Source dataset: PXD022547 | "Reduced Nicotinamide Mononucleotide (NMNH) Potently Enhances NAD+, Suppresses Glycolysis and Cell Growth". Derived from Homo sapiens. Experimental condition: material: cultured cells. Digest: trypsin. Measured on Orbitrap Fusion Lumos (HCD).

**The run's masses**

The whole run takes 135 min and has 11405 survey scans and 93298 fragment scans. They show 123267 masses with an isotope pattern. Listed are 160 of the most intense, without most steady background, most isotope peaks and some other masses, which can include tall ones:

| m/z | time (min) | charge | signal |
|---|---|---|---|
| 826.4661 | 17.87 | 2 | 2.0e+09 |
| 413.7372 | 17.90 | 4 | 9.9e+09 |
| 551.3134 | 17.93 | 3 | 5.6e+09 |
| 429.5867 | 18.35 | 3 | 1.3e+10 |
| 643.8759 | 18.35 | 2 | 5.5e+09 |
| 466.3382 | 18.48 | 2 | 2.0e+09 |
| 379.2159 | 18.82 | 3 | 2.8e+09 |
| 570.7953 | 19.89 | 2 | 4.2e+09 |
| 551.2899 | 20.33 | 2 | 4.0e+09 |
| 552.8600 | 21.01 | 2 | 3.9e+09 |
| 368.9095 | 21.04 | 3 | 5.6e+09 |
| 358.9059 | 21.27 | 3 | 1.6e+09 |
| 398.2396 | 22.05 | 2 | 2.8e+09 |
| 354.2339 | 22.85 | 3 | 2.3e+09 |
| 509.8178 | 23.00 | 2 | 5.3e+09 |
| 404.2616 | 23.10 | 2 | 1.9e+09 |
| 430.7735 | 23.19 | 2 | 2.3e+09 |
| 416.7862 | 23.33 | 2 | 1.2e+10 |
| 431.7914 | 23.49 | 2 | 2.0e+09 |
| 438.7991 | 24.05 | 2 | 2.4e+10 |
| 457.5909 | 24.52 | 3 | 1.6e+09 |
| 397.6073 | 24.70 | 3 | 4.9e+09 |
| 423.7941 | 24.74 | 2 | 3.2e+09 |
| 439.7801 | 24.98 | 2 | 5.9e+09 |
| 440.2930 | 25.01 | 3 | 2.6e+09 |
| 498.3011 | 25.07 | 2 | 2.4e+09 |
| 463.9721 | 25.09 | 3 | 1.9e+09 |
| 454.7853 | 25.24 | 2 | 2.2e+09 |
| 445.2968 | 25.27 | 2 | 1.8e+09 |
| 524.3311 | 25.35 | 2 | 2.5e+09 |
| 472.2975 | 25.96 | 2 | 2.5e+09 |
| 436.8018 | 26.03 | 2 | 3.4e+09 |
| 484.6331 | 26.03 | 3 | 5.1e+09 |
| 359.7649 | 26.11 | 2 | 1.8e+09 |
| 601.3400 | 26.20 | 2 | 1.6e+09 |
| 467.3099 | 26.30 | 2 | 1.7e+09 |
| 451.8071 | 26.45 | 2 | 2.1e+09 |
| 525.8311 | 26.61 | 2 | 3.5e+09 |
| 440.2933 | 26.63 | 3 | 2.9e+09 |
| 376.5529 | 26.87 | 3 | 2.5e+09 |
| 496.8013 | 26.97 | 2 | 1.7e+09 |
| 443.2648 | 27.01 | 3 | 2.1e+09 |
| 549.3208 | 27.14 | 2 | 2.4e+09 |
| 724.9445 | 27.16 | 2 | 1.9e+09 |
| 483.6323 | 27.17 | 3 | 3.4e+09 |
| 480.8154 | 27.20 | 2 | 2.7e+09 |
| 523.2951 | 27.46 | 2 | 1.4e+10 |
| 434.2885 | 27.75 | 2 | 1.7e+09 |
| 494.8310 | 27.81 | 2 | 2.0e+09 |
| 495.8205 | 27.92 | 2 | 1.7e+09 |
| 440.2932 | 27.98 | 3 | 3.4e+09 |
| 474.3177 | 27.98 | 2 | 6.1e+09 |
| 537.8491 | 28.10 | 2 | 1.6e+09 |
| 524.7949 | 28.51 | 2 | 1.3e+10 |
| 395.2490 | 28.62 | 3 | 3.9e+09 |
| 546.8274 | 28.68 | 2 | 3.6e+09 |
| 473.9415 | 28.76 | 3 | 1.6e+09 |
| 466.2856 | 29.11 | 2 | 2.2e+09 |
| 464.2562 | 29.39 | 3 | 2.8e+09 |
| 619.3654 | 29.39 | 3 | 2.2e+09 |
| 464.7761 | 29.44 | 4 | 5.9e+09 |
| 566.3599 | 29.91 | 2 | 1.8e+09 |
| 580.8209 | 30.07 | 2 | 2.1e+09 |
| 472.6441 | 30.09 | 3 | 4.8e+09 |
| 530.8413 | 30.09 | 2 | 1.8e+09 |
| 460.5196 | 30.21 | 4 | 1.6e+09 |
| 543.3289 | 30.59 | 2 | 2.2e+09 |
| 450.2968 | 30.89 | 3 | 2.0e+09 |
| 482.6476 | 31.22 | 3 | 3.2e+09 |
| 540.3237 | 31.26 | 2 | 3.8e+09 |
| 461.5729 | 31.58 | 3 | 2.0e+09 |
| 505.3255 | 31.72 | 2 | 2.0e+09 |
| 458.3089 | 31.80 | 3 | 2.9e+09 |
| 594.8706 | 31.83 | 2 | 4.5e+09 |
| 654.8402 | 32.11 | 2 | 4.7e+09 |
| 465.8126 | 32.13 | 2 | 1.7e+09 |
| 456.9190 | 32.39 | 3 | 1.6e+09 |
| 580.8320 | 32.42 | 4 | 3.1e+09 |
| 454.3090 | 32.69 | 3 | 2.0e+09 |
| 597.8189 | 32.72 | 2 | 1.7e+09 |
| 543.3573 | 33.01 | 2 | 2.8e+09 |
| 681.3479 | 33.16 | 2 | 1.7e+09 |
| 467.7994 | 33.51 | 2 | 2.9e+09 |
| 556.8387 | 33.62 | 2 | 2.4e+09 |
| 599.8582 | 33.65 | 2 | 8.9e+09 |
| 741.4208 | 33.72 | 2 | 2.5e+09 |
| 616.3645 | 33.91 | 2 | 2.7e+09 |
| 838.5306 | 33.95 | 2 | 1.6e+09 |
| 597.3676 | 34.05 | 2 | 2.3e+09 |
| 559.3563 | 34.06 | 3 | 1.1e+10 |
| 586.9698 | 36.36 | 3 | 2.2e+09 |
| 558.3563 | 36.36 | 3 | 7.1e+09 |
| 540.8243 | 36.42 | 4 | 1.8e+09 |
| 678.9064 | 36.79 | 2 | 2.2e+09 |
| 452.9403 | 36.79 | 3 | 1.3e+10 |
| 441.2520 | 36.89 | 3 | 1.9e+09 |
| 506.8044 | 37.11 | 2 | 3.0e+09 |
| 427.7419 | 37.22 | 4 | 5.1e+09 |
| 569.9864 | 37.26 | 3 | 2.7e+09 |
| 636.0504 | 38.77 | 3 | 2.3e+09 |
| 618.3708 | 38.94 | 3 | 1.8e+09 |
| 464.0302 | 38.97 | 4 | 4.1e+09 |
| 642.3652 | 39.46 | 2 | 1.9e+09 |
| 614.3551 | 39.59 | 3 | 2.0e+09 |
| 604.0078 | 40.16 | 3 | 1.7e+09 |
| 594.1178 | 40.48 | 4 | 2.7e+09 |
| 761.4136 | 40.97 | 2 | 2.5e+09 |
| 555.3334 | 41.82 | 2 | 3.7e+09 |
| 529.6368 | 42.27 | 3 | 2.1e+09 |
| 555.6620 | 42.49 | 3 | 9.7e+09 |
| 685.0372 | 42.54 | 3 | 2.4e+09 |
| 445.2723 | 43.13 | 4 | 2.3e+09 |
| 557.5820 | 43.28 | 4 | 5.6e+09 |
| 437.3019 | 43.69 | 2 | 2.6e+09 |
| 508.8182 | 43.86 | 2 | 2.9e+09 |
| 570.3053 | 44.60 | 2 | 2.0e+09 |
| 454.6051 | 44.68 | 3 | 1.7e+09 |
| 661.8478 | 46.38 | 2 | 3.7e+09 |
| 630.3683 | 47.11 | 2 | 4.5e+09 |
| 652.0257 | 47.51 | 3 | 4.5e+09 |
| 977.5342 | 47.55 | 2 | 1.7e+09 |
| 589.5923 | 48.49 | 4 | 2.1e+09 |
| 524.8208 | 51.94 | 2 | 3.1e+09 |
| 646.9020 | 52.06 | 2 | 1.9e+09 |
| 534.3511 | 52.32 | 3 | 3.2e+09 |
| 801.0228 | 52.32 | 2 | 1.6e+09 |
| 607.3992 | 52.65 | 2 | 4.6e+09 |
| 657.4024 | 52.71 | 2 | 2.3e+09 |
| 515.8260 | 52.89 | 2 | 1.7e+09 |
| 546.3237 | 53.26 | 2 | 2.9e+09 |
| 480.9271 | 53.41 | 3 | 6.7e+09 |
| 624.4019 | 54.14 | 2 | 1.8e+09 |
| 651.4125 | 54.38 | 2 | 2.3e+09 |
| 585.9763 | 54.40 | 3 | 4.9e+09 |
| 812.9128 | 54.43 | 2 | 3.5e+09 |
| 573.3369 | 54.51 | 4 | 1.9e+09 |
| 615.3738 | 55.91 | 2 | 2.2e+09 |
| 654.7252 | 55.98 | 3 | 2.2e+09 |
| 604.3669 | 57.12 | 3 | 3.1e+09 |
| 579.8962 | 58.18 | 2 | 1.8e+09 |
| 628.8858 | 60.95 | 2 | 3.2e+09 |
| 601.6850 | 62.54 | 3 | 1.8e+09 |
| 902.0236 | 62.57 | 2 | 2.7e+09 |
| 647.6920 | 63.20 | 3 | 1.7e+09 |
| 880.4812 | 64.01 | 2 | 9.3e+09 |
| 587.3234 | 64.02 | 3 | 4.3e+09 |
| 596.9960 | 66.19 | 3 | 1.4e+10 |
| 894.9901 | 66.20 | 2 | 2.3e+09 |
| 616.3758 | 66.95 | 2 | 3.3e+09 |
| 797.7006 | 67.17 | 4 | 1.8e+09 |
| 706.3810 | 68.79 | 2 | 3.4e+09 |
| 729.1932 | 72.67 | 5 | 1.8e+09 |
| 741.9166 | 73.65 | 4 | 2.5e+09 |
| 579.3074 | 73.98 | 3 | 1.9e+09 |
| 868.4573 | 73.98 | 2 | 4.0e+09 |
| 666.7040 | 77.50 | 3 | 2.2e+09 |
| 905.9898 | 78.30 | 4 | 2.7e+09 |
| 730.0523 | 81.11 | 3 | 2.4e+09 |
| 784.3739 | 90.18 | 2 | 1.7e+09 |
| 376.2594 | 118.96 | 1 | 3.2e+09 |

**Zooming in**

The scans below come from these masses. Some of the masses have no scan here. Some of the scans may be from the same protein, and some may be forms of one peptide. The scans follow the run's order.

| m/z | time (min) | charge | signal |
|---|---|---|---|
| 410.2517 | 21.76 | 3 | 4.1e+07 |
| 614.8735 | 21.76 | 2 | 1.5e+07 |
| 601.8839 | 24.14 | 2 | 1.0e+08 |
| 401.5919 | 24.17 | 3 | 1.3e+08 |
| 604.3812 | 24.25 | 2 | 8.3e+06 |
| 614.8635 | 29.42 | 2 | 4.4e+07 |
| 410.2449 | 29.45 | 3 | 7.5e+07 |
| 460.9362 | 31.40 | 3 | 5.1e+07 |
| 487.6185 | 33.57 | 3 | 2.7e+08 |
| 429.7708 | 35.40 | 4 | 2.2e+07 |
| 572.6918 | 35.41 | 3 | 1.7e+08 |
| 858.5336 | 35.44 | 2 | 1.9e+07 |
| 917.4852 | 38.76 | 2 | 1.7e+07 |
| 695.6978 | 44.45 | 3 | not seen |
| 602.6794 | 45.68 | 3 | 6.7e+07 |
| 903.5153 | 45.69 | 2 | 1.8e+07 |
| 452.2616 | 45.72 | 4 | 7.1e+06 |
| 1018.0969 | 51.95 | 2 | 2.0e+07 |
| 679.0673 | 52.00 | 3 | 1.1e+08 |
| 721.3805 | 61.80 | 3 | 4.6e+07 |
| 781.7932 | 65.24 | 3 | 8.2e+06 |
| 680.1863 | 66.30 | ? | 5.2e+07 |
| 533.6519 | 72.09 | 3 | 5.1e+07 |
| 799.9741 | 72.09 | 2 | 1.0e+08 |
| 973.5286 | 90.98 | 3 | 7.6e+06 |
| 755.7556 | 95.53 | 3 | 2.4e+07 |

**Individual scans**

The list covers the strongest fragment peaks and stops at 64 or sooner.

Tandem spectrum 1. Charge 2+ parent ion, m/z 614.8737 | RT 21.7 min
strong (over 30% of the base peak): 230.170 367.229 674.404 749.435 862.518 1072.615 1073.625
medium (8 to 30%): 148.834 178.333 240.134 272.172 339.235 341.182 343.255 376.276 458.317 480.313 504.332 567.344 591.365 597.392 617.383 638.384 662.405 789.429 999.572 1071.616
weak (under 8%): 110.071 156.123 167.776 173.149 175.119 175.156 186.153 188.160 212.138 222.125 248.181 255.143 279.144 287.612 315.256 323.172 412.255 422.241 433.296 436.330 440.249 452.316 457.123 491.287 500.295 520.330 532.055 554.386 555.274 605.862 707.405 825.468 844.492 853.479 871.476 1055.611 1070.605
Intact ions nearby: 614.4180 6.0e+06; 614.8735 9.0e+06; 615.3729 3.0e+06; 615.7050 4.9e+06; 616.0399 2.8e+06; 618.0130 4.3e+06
Explained peaks:
- 376.276: y1
- 504.332: y2
- 591.365: y3
- 662.405: y4
- 749.435: y5
- 862.518: y6
- 367.229: b1
- 480.313: b2
- 567.344: b3
- 638.384: b4
- 853.479: b6
- 707.405: b5-H2O
- 339.235: a1
- 452.316: a2
- 110.071: immonium H
- 230.170: cleaved tag
Candidate: [TMT6plex]-HLSASQK[TMT6plex] - near certain, 99%
From: Cytochrome c oxidase subunit 4 isoform 1, mitochondrial (COX4I1, P13073)

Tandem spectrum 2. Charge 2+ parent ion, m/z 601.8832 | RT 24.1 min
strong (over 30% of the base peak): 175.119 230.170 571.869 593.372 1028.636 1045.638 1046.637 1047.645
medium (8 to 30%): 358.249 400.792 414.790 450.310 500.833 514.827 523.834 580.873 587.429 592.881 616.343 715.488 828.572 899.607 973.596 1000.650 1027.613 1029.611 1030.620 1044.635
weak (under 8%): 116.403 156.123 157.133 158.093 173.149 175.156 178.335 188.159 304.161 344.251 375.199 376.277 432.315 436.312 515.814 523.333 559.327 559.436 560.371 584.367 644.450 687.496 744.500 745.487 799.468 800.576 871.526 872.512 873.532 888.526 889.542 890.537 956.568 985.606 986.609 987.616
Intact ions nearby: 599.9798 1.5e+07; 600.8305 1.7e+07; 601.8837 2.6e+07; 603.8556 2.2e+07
Explained peaks:
- 175.119: y1
- 304.161: y2
- 375.199: y3
- 616.343: y6
- 587.429: b1
- 644.450: b2
- 715.488: b3
- 828.572: b4
- 414.790: b4²⁺
- 899.607: b5
- 450.310: b5²⁺
- 514.827: b6²⁺
- 158.093: y1-NH3
- 559.436: a1
- 687.496: a3
- 800.576: a4
- 592.881: precursor-H2O²⁺
- 593.372: precursor-NH3²⁺
- 230.170: cleaved tag
Candidate: [TMT6plex]-K[TMT6plex]GALAER - near certain, 99%
From: RNA-binding protein 10 (RBM10, P98175) (or a close relative)

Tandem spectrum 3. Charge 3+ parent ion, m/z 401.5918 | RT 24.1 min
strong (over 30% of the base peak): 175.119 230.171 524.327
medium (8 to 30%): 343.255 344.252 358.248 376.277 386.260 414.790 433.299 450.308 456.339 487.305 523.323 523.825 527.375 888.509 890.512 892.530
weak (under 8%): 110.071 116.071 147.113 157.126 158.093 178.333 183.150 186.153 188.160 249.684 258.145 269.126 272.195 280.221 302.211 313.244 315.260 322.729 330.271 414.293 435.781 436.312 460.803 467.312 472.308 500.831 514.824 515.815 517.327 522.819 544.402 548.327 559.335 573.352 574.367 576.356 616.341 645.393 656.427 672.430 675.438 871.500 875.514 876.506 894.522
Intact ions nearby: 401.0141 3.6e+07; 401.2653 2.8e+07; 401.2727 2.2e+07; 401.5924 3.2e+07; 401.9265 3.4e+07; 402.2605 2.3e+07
The same neutral mass as scan 2, in a different charge state and at about the same time. Shared peaks include that scan's b4²⁺, b5²⁺, b6²⁺, y1 and y6.
Explained peaks:
- 175.119: y1
- 616.341: y6
- 322.729: b2²⁺
- 358.248: b3²⁺
- 414.790: b4²⁺
- 450.308: b5²⁺
- 514.824: b6²⁺
- 158.093: y1-NH3
- 230.171: cleaved tag
Candidate: [TMT6plex]-K[TMT6plex]GALAER - near certain, 98%
From: RNA-binding protein 10 (RBM10, P98175) (or a close relative)

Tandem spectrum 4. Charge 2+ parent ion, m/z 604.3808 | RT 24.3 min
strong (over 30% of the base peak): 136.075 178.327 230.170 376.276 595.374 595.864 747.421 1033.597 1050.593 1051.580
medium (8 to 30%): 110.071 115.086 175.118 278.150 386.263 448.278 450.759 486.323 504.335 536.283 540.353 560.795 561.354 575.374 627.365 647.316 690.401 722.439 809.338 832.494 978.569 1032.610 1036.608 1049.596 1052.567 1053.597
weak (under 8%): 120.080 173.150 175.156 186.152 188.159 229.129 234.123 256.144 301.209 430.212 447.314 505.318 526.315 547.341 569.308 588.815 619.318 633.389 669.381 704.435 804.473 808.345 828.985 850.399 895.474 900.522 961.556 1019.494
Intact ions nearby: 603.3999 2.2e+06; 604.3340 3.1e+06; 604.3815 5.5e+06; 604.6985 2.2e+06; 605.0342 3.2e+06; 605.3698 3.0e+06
Explained peaks:
- 376.276: y1
- 447.314: y2
- 504.335: y3
- 575.374: y4
- 722.439: y5
- 540.353: y6²⁺
- 486.323: b2
- 633.389: b3
- 704.435: b4
- 832.494: b6
- 595.374: precursor-H2O²⁺
- 595.864: precursor-NH3²⁺
- 120.080: immonium F
- 230.170: cleaved tag
Candidate: QK[TMT6plex]FAGAK[TMT6plex] - near certain, 99%
From: ADP-ribosylation factor GTPase-activating protein 2 (ARFGAP2, Q8N6H7)

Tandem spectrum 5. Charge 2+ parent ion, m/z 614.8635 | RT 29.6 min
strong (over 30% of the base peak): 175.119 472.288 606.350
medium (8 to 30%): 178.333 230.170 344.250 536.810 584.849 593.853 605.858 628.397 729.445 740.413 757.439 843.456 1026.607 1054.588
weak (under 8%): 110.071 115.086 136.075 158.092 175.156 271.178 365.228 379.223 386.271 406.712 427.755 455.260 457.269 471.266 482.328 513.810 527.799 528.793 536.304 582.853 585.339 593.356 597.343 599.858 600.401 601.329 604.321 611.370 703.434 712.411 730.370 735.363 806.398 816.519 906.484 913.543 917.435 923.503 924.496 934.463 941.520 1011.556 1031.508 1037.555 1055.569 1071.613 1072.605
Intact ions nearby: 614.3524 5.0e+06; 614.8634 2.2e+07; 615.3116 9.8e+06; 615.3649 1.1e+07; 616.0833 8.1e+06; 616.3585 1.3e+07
Explained peaks:
- 175.119: y1
- 472.288: y4
- 601.329: y5
- 730.370: y6
- 843.456: y7
- 386.271: b1
- 628.397: b3
- 757.439: b4
- 379.223: b4²⁺
- 941.520: b6
- 471.266: b6²⁺
- 158.092: y1-NH3
- 271.178: y2-NH3
- 455.260: y4-NH3
- 482.328: b2-NH3
- 611.370: b3-NH3
- 740.413: b4-NH3
- 924.496: b6-NH3
- 600.401: a3
- 729.445: a4
- 605.858: precursor-H2O²⁺
- 606.350: precursor-NH3²⁺
- 230.170: cleaved tag
Candidate: [TMT6plex]-RLEEPSLR - near certain, 99%
From: Dynamin-1-like protein (DNM1L, O00429)

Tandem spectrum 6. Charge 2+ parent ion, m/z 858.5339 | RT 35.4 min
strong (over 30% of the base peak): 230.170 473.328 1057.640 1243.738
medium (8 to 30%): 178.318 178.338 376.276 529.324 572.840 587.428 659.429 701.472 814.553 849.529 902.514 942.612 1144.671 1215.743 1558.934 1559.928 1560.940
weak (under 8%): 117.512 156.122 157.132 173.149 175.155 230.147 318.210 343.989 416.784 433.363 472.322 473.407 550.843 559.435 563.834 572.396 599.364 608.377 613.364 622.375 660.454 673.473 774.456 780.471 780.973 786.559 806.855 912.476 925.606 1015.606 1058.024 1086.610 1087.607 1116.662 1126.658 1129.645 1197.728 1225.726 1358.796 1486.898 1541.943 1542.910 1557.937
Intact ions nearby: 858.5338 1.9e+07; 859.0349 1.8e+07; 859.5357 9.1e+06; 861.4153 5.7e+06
Explained peaks:
- 376.276: y1
- 473.328: y2
- 572.396: y3
- 659.429: y4
- 774.456: y5
- 902.514: y6
- 1015.606: y7
- 1129.645: y8
- 587.428: b1
- 701.472: b2
- 814.553: b3
- 942.612: b4
- 1057.640: b5
- 529.324: b5²⁺
- 1144.671: b6
- 572.840: b6²⁺
- 1243.738: b7
- 622.375: b7²⁺
- 1126.658: b6-H2O
- 563.834: b6-H2O²⁺
- 1225.726: b7-H2O
- 613.364: b7-H2O²⁺
- 559.435: a1
- 673.473: a2
- 786.559: a3
- 1215.743: a7
- 849.529: precursor-H2O²⁺
- 230.170: cleaved tag
Candidate: [TMT6plex]-K[TMT6plex]NIQDSVPK[TMT6plex] - near certain, 99%
From: Dynamin-1-like protein (DNM1L, O00429)

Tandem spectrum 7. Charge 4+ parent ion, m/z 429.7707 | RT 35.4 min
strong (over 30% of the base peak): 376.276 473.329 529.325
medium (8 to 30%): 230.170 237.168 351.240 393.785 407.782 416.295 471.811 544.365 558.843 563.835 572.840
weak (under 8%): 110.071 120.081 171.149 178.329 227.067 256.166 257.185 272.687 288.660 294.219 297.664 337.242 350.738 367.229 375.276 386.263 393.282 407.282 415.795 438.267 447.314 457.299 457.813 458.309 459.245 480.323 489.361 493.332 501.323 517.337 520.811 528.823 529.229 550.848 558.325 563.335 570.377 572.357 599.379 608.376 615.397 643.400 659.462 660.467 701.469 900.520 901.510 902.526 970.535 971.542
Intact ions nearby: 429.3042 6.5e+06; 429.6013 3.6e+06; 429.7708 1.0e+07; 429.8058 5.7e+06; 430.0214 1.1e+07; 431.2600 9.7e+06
Same neutral mass as scan 6, at another charge and at about the same time. Recurring here: scan 6's b2, b5²⁺, b6²⁺, y1 and y2.
Explained peaks:
- 376.276: y1
- 473.329: y2
- 237.168: y2²⁺
- 294.219: b1²⁺
- 701.469: b2
- 351.240: b2²⁺
- 407.782: b3²⁺
- 471.811: b4²⁺
- 529.325: b5²⁺
- 572.840: b6²⁺
- 520.811: b5-NH3²⁺
- 563.835: b6-H2O²⁺
- 230.170: cleaved tag
Candidate: [TMT6plex]-K[TMT6plex]NIQDSVPK[TMT6plex] - near certain, 99%
From: Dynamin-1-like protein (DNM1L, O00429)

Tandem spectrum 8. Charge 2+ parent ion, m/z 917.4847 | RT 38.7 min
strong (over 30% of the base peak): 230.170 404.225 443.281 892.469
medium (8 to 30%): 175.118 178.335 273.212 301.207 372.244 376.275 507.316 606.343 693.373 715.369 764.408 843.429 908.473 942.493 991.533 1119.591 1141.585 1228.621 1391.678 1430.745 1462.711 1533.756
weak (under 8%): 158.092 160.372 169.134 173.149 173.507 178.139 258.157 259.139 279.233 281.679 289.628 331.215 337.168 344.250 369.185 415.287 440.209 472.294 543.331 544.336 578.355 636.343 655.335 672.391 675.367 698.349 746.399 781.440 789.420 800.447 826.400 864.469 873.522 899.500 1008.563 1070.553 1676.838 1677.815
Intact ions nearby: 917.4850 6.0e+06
Explained peaks:
- 175.118: y1
- 404.225: y4
- 715.369: y7
- 843.429: y8
- 942.493: y9
- 1070.553: y10
- 1141.585: y11
- 1228.621: y12
- 1391.678: y13
- 1462.711: y14
- 1533.756: y15
- 301.207: b1
- 372.244: b2
- 443.281: b3
- 606.343: b4
- 693.373: b5
- 764.408: b6
- 892.469: b7
- 991.533: b8
- 1119.591: b9
- 1430.745: b12
- 158.092: y1-NH3
- 258.157: y2-H2O
- 259.139: y2-NH3
- 698.349: y7-NH3
- 826.400: y8-NH3
- 675.367: b5-H2O
- 746.399: b6-H2O
- 273.212: a1
- 344.250: a2
- 415.287: a3
- 864.469: a7
- 908.473: precursor-H2O²⁺
- 440.209: int. QPVD
- 230.170: cleaved tag
Candidate: [TMT6plex]-AAAYSAQVQPVDGATR - near certain, 99%
From: UPF0488 protein C8orf33 (C8orf33, Q9H7E9)

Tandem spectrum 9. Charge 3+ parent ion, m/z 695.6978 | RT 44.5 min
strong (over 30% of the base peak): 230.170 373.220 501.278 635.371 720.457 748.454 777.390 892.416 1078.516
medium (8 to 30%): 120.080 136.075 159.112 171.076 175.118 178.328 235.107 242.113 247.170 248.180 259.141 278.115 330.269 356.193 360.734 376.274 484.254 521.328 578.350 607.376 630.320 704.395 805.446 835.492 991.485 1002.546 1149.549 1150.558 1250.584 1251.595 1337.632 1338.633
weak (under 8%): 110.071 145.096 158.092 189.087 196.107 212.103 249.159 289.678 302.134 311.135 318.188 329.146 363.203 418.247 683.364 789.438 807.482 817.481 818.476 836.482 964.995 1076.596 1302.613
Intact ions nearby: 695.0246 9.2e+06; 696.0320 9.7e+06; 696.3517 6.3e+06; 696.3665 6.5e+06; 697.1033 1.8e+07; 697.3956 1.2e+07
Explained peaks:
- 175.118: y1
- 373.220: y3
- 501.278: y4
- 630.320: y5
- 777.390: y6
- 892.416: y7
- 991.485: y8
- 1078.516: y9
- 1149.549: y10
- 1337.632: y12
- 521.328: b2
- 578.350: b3
- 289.678: b3²⁺
- 635.371: b4
- 318.188: b4²⁺
- 748.454: b5
- 835.492: b6
- 418.247: b6²⁺
- 158.092: y1-NH3
- 259.141: y2-NH3
- 356.193: y3-NH3
- 484.254: y4-NH3
- 817.481: b6-H2O
- 1076.596: b9-H2O
- 330.269: a1
- 607.376: a4
- 720.457: a5
- 171.076: int. ST-H2O
- 189.087: int. ST
- 278.115: int. YGG
- 302.134: int. SVD
- 120.080: immonium F
- 136.075: immonium Y
- 230.170: cleaved tag
- 1150.558: y10 iso1
- 1338.633: y12 iso1
Candidate: K[TMT6plex]YGGISTASVDFEQPTR - likely, 70%; or [TMT6plex]-KYGGISTASVDFEQPTR - long shot, 30%
From: RNA-binding protein 10 (RBM10, P98175)

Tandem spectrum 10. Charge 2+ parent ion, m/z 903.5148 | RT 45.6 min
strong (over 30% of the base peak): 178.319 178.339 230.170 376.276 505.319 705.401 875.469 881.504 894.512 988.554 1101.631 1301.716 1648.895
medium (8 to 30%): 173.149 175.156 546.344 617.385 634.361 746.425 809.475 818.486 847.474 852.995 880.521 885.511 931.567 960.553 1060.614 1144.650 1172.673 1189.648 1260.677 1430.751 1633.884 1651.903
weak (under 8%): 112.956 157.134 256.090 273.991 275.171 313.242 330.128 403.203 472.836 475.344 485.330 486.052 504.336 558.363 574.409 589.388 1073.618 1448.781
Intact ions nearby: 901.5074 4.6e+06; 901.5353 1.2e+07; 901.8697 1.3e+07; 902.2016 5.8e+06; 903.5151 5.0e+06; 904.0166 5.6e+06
Explained peaks:
- 376.276: y1
- 505.319: y2
- 634.361: y3
- 705.401: y4
- 818.486: y5
- 931.567: y6
- 1060.614: y7
- 1189.648: y8
- 1260.677: y9
- 809.475: y10²⁺
- 852.995: y11²⁺
- 546.344: b3
- 617.385: b4
- 746.425: b5
- 875.469: b6
- 988.554: b7
- 1101.631: b8
- 1172.673: b9
- 1301.716: b10
- 1430.751: b11
- 589.388: a4
- 847.474: a6
- 960.553: a7
- 894.512: precursor-H2O²⁺
- 330.128: int. AEE
- 230.170: cleaved tag
Candidate: TSK[TMT6plex]AEELLAEEK[TMT6plex] - near certain, 99%
From: Dynamin-1-like protein (DNM1L, O00429)

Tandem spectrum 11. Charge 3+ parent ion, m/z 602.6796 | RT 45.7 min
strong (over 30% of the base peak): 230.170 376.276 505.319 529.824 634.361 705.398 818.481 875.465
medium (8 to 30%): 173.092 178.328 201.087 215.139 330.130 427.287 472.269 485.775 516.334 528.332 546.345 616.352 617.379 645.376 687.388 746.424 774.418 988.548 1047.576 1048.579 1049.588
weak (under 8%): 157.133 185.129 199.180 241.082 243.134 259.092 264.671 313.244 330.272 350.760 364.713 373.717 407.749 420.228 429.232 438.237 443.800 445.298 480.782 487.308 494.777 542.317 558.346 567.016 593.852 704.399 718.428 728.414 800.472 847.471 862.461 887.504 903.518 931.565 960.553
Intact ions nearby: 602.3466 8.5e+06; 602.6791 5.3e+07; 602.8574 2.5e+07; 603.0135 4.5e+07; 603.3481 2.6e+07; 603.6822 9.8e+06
Same neutral mass as scan 10, in a different charge state and at about the same time. Recurring here: that scan's b6, b7, y1, y2, y3, y4, y5 and y6.
Explained peaks:
- 376.276: y1
- 505.319: y2
- 634.361: y3
- 705.398: y4
- 818.481: y5
- 931.565: y6
- 546.345: b3
- 617.379: b4
- 746.424: b5
- 373.717: b5²⁺
- 875.465: b6
- 438.237: b6²⁺
- 988.548: b7
- 494.777: b7²⁺
- 487.308: y2-H2O
- 616.352: y3-H2O
- 687.388: y4-H2O
- 800.472: y5-H2O
- 528.332: b3-H2O
- 264.671: b3-H2O²⁺
- 728.414: b5-H2O
- 364.713: b5-H2O²⁺
- 429.232: b6-H2O²⁺
- 485.775: b7-H2O²⁺
- 542.317: b8-H2O²⁺
- 718.428: a5
- 847.471: a6
- 960.553: a7
- 903.518: precursor²⁺
- 157.133: int. LA-CO
- 173.092: int. AE-CO
- 185.129: int. LA
- 201.087: int. AE
- 215.139: int. EL-CO
- 241.082: int. EE-H2O
- 243.134: int. EL
- 259.092: int. EE
- 330.130: int. AEE
- 427.287: int. SK[TMT6plex]-H2O
- 445.298: int. SK[TMT6plex]
- 516.334: int. SK[TMT6plex]A
- 558.346: int. K[TMT6plex]AE
- 645.376: int. SK[TMT6plex]AE
- 230.170: cleaved tag
Candidate: TSK[TMT6plex]AEELLAEEK[TMT6plex] - near certain, 99%
From: Dynamin-1-like protein (DNM1L, O00429)

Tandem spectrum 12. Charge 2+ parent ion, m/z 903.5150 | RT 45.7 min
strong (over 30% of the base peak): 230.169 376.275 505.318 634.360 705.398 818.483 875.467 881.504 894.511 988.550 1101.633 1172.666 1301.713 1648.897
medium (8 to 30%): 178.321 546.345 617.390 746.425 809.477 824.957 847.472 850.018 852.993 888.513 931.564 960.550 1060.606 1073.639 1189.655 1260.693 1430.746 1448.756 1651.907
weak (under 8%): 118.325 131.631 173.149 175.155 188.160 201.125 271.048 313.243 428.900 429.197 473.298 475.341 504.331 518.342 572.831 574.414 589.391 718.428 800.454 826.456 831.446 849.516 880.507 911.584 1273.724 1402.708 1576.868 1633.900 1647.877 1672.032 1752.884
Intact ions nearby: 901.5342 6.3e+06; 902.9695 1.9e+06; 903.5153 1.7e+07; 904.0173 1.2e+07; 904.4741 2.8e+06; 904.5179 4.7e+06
Same precursor as scan 10 and at about the same time. The peaks in common include that scan's y4, y5, y6, y7, y8, y9, y10²⁺ and y11²⁺.
Explained peaks:
- 376.275: y1
- 505.318: y2
- 634.360: y3
- 705.398: y4
- 818.483: y5
- 931.564: y6
- 1060.606: y7
- 1189.655: y8
- 1260.693: y9
- 809.477: y10²⁺
- 852.993: y11²⁺
- 546.345: b3
- 746.425: b5
- 875.467: b6
- 988.550: b7
- 1101.633: b8
- 1172.666: b9
- 1301.713: b10
- 1430.746: b11
- 718.428: a5
- 847.472: a6
- 960.550: a7
- 1073.639: a8
- 1273.724: a10
- 894.511: precursor-H2O²⁺
- 230.169: cleaved tag
Candidate: TSK[TMT6plex]AEELLAEEK[TMT6plex] - near certain, 99%
From: Dynamin-1-like protein (DNM1L, O00429)

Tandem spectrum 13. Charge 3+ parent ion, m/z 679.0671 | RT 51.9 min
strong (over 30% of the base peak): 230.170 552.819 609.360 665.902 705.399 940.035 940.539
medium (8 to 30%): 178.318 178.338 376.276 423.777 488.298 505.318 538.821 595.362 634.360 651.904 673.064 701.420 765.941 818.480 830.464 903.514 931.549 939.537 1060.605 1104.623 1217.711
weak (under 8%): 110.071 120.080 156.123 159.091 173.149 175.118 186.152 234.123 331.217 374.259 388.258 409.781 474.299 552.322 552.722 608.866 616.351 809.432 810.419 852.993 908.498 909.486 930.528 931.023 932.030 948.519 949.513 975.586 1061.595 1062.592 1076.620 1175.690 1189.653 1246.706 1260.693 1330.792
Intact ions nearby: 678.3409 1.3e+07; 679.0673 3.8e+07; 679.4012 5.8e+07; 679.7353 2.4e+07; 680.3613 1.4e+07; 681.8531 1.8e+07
Compared with scan 11, the neutral mass is about 229.16 Da heavier. Shared peaks include scan 11's y1, y2, y3, y4 and y5. Moved by the same mass, divided by the ion's charge: that scan's b5 to 975.586, b5²⁺ to 488.298, b6 to 1104.623, b6²⁺ to 552.819, b7 to 1217.711.
Explained peaks:
- 376.276: y1
- 505.318: y2
- 634.360: y3
- 705.399: y4
- 818.480: y5
- 1060.605: y7
- 1189.653: y8
- 1260.693: y9
- 852.993: y11²⁺
- 331.217: b1
- 388.258: b3²⁺
- 423.777: b4²⁺
- 975.586: b5
- 488.298: b5²⁺
- 1104.623: b6
- 552.819: b6²⁺
- 1217.711: b7
- 609.360: b7²⁺
- 1330.792: b8
- 665.902: b8²⁺
- 701.420: b9²⁺
- 765.941: b10²⁺
- 830.464: b11²⁺
- 616.351: y3-H2O
- 673.064: precursor-H2O³⁺
- 230.170: cleaved tag
Candidate: [TMT6plex]-TSK[TMT6plex]AEELLAEEK[TMT6plex] - near certain, 99%
From: Dynamin-1-like protein (DNM1L, O00429)

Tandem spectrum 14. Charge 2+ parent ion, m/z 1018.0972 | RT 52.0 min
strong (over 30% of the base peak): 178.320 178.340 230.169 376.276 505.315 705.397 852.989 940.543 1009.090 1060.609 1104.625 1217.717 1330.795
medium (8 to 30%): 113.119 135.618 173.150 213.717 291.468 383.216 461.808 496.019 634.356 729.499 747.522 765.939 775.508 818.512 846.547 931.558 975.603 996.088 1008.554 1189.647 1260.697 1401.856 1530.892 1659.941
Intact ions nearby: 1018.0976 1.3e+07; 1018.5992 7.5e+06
Same neutral mass as scan 13, at another charge and at about the same time. Shared peaks include that scan's y1, y2, y3, y4, y7, y8, y9 and y11²⁺.
Explained peaks:
- 376.276: y1
- 505.315: y2
- 634.356: y3
- 705.397: y4
- 931.558: y6
- 1060.609: y7
- 1189.647: y8
- 1260.697: y9
- 852.989: y11²⁺
- 775.508: b3
- 846.547: b4
- 975.603: b5
- 1104.625: b6
- 1217.717: b7
- 1330.795: b8
- 1401.856: b9
- 1530.892: b10
- 765.939: b10²⁺
- 1659.941: b11
- 747.522: a3
- 1009.090: precursor-H2O²⁺
- 230.169: cleaved tag
Candidate: [TMT6plex]-TSK[TMT6plex]AEELLAEEK[TMT6plex] - near certain, 99%
From: Dynamin-1-like protein (DNM1L, O00429)

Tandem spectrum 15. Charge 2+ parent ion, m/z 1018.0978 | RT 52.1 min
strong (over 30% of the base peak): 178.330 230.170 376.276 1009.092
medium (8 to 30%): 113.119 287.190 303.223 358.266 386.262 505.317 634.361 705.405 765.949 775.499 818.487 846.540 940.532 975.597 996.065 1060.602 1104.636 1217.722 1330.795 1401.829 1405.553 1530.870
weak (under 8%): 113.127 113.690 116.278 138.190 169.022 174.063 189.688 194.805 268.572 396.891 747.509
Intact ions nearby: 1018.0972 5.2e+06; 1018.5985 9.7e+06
The same precursor as scan 14 and at about the same time. Shared peaks include that scan's b9, b10, b10²⁺, y1, y2, y3, y4 and y7.
Explained peaks:
- 376.276: y1
- 505.317: y2
- 634.361: y3
- 705.405: y4
- 818.487: y5
- 1060.602: y7
- 775.499: b3
- 846.540: b4
- 975.597: b5
- 1104.636: b6
- 1217.722: b7
- 1330.795: b8
- 1401.829: b9
- 1530.870: b10
- 765.949: b10²⁺
- 358.266: y1-H2O
- 303.223: a1
- 747.509: a3
- 1009.092: precursor-H2O²⁺
- 230.170: cleaved tag
Candidate: [TMT6plex]-TSK[TMT6plex]AEELLAEEK[TMT6plex] - near certain, 99%
From: Dynamin-1-like protein (DNM1L, O00429)

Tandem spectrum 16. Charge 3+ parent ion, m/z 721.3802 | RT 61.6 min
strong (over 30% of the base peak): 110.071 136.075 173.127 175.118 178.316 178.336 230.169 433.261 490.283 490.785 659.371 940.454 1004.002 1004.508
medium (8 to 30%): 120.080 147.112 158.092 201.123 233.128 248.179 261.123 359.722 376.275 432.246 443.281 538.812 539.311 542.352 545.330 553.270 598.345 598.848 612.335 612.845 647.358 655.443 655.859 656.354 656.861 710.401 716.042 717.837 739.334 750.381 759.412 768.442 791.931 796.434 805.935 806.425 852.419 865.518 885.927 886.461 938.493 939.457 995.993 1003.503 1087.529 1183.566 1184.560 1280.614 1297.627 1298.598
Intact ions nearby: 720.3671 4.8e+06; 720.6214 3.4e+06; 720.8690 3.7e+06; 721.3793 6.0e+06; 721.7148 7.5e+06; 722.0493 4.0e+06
Explained peaks:
- 175.118: y1
- 553.270: y5
- 739.334: y7
- 852.419: y8
- 939.457: y9
- 1183.566: y11
- 1297.627: y12
- 865.518: b3
- 433.261: b3²⁺
- 490.283: b4²⁺
- 538.812: b5²⁺
- 612.335: b6²⁺
- 655.859: b7²⁺
- 158.092: y1-NH3
- 796.434: b10-H2O²⁺
- 120.080: immonium F
- 136.075: immonium Y
- 230.169: cleaved tag
- 539.311: b5²⁺ iso1
- 1184.560: y11 iso1
Candidate: [TMT6plex]-YK[TMT6plex]DNPFSLGESFGSR - near certain, 99%
From: ADP-ribosylation factor GTPase-activating protein 2 (ARFGAP2, Q8N6H7)

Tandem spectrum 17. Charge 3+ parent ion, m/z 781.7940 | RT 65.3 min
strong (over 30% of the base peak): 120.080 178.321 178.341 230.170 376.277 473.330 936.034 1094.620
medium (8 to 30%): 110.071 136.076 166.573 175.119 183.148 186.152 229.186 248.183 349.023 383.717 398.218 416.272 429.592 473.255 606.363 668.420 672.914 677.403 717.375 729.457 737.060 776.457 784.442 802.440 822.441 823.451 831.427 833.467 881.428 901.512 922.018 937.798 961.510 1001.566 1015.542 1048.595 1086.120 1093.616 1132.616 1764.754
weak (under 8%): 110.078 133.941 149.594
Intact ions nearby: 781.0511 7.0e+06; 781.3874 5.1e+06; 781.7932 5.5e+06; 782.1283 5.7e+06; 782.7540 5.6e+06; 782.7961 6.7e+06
Explained peaks:
- 376.277: y1
- 473.330: y2
- 729.457: y4
- 473.255: b3
- 717.375: b5
- 831.427: b6
- 1015.542: b8
- 936.034: b13²⁺
- 230.170: cleaved tag
Candidate: [TMT6plex]-AGDMLNLALK[TMT6plex]EQQPK[TMT6plex] - near certain, 99%
From: Peroxisomal membrane protein PEX13 (PEX13, Q92968)

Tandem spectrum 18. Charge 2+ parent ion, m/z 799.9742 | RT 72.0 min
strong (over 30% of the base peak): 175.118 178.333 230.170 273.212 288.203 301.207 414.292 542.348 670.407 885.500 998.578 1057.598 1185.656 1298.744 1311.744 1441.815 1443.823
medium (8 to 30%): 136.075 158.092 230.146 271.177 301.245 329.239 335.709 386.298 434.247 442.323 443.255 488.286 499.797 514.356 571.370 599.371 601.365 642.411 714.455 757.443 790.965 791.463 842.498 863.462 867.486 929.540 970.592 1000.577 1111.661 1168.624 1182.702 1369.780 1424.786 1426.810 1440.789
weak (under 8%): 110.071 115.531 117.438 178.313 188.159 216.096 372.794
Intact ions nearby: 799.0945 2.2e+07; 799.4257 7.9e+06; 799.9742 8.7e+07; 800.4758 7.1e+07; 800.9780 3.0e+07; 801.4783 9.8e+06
Explained peaks:
- 175.118: y1
- 288.203: y2
- 488.286: y4
- 601.365: y5
- 714.455: y6
- 842.498: y7
- 929.540: y8
- 1000.577: y9
- 1057.598: y10
- 1185.656: y11
- 1298.744: y12
- 301.207: b1
- 414.292: b2
- 542.348: b3
- 599.371: b4
- 670.407: b5
- 757.443: b6
- 885.500: b7
- 998.578: b8
- 1111.661: b9
- 1182.702: b10
- 1311.744: b11
- 158.092: y1-NH3
- 271.177: y2-NH3
- 1168.624: y11-NH3
- 867.486: b7-H2O
- 273.212: a1
- 386.298: a2
- 514.356: a3
- 642.411: a5
- 970.592: a8
- 790.965: precursor-H2O²⁺
- 791.463: precursor-NH3²⁺
- 216.096: int. SQ
- 230.170: cleaved tag
Candidate: [TMT6plex]-ALQGASQIIAEIR - near certain, 99%
From: Dynamin-1-like protein (DNM1L, O00429)

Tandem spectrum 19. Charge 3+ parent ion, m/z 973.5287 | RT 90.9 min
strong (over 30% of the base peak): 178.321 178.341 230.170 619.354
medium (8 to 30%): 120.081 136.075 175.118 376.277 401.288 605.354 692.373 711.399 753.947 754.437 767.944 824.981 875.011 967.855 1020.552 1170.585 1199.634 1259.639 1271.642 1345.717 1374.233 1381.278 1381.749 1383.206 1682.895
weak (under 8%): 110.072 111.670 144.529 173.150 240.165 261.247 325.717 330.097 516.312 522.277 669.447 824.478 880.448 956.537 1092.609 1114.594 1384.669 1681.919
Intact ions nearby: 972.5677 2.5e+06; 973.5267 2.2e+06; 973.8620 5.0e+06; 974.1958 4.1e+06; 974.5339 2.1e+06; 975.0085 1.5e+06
Explained peaks:
- 175.118: y1
- 401.288: y3
- 516.312: y4
- 1170.585: y9
- 1271.642: y10
- 522.277: b2
- 692.373: b4
- 880.448: b6
- 619.354: b7²⁺
- 711.399: b9²⁺
- 767.944: b10²⁺
- 824.478: b11²⁺
- 875.011: b12²⁺
- 956.537: b13²⁺
- 1020.552: b14²⁺
- 1259.639: b18²⁺
- 967.855: precursor-NH3³⁺
- 136.075: immonium Y
- 230.170: cleaved tag
- 824.981: b11²⁺ iso1
Candidate: [TMT6plex]-YEGLMGK[TMT6plex]PSILTYQYAEDLIR - near certain, 99%
From: Haloacid dehalogenase-like hydrolase domain-containing 5 (HDHD5, Q9BXW7)

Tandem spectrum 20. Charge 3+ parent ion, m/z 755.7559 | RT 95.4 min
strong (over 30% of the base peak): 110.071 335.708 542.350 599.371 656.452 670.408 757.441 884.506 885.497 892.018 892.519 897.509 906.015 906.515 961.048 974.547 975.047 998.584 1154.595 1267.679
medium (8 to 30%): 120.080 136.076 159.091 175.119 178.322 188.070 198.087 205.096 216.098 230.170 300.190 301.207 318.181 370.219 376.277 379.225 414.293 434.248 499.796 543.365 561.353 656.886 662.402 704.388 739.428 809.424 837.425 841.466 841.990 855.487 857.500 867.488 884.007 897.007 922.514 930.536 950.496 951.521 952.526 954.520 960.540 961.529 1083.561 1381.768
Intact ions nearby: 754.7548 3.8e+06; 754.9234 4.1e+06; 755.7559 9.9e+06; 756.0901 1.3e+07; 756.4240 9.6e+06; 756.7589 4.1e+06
Relative to scan 18, the neutral mass is about 666.31 Da heavier. Shared peaks include that scan's b1, b2, b3, b4, b5, b6, b7 and b8. Shifted by that mass: scan 18's y2 to 954.520 (y7 here), y4 to 1154.595 (y9 here), y5 to 1267.679 (y10 here).
Explained peaks:
- 205.096: y1
- 318.181: y2
- 954.520: y7
- 1083.561: y8
- 1154.595: y9
- 1267.679: y10
- 301.207: b1
- 414.293: b2
- 542.350: b3
- 599.371: b4
- 670.408: b5
- 757.441: b6
- 885.497: b7
- 998.584: b8
- 855.487: b14²⁺
- 906.015: b15²⁺
- 974.547: b16²⁺
- 739.428: b6-H2O
- 867.488: b7-H2O
- 897.007: b15-H2O²⁺
- 897.509: b15-NH3²⁺
- 857.500: a7
- 198.087: int. SQ-H2O
- 216.098: int. SQ
- 110.071: immonium H
- 159.091: immonium W
- 230.170: cleaved tag
- 906.515: b15²⁺ iso1
- 975.047: b16²⁺ iso1
Candidate: [TMT6plex]-ALQGASQIIAEIRETHLW - near certain, 99%
From: Dynamin-1-like protein (DNM1L, O00429)

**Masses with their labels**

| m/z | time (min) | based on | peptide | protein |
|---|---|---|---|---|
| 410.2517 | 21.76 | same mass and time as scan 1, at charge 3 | [TMT6plex]-HLSASQK[TMT6plex] | COX4I1 |
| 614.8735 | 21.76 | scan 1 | [TMT6plex]-HLSASQK[TMT6plex] | COX4I1 |
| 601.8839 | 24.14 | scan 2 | [TMT6plex]-K[TMT6plex]GALAER | RBM10 (or a close relative) |
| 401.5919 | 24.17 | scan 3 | [TMT6plex]-K[TMT6plex]GALAER | RBM10 (or a close relative) |
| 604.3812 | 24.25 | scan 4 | QK[TMT6plex]FAGAK[TMT6plex] | ARFGAP2 |
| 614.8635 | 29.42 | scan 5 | [TMT6plex]-RLEEPSLR | DNM1L |
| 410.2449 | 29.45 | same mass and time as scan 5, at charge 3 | [TMT6plex]-RLEEPSLR | DNM1L |
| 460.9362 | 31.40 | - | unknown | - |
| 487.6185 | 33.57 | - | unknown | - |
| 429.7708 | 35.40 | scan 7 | [TMT6plex]-K[TMT6plex]NIQDSVPK[TMT6plex] | DNM1L |
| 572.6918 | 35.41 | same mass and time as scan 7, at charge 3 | [TMT6plex]-K[TMT6plex]NIQDSVPK[TMT6plex] | DNM1L |
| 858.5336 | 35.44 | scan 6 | [TMT6plex]-K[TMT6plex]NIQDSVPK[TMT6plex] | DNM1L |
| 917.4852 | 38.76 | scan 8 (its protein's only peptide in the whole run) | [TMT6plex]-AAAYSAQVQPVDGATR | C8orf33 (rests on one peptide) |
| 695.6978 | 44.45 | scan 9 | K[TMT6plex]YGGISTASVDFEQPTR (site uncertain) | RBM10 |
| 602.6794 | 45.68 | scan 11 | TSK[TMT6plex]AEELLAEEK[TMT6plex] | DNM1L |
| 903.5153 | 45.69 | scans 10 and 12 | TSK[TMT6plex]AEELLAEEK[TMT6plex] | DNM1L |
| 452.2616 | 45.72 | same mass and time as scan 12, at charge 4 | TSK[TMT6plex]AEELLAEEK[TMT6plex] | DNM1L |
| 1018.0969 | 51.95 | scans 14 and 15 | [TMT6plex]-TSK[TMT6plex]AEELLAEEK[TMT6plex] | DNM1L |
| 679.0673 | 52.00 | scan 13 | [TMT6plex]-TSK[TMT6plex]AEELLAEEK[TMT6plex] | DNM1L |
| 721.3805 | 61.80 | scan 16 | [TMT6plex]-YK[TMT6plex]DNPFSLGESFGSR | ARFGAP2 |
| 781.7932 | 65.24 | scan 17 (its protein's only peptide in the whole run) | [TMT6plex]-AGDMLNLALK[TMT6plex]EQQPK[TMT6plex] | PEX13 (rests on one peptide) |
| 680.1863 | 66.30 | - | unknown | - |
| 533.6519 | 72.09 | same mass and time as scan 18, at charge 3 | [TMT6plex]-ALQGASQIIAEIR | DNM1L |
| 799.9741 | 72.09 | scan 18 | [TMT6plex]-ALQGASQIIAEIR | DNM1L |
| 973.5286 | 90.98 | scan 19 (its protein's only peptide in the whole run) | [TMT6plex]-YEGLMGK[TMT6plex]PSILTYQYAEDLIR | HDHD5 (rests on one peptide) |
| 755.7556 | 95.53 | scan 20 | [TMT6plex]-ALQGASQIIAEIRETHLW | DNM1L |

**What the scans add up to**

- Scans 2, 3 and 9: 2 peptides of RNA-binding protein 10 (RBM10, P98175). These scans cover residues 700-706 and 837-853 of its 930 residues. 1 of the peptides could also come from a close relative.
- Scans 4 and 16: 2 peptides of ADP-ribosylation factor GTPase-activating protein 2 (ARFGAP2, Q8N6H7). These scans cover residues 358-372 and 423-429 of its 521 residues.
- Scans 5, 6, 7, 10, 11, 12, 13, 14, 15, 18 and 20: 5 peptides of Dynamin-1-like protein (DNM1L, O00429). These scans cover residues 423-430, 595-606, 660-668 and 719-736 of its 736 residues.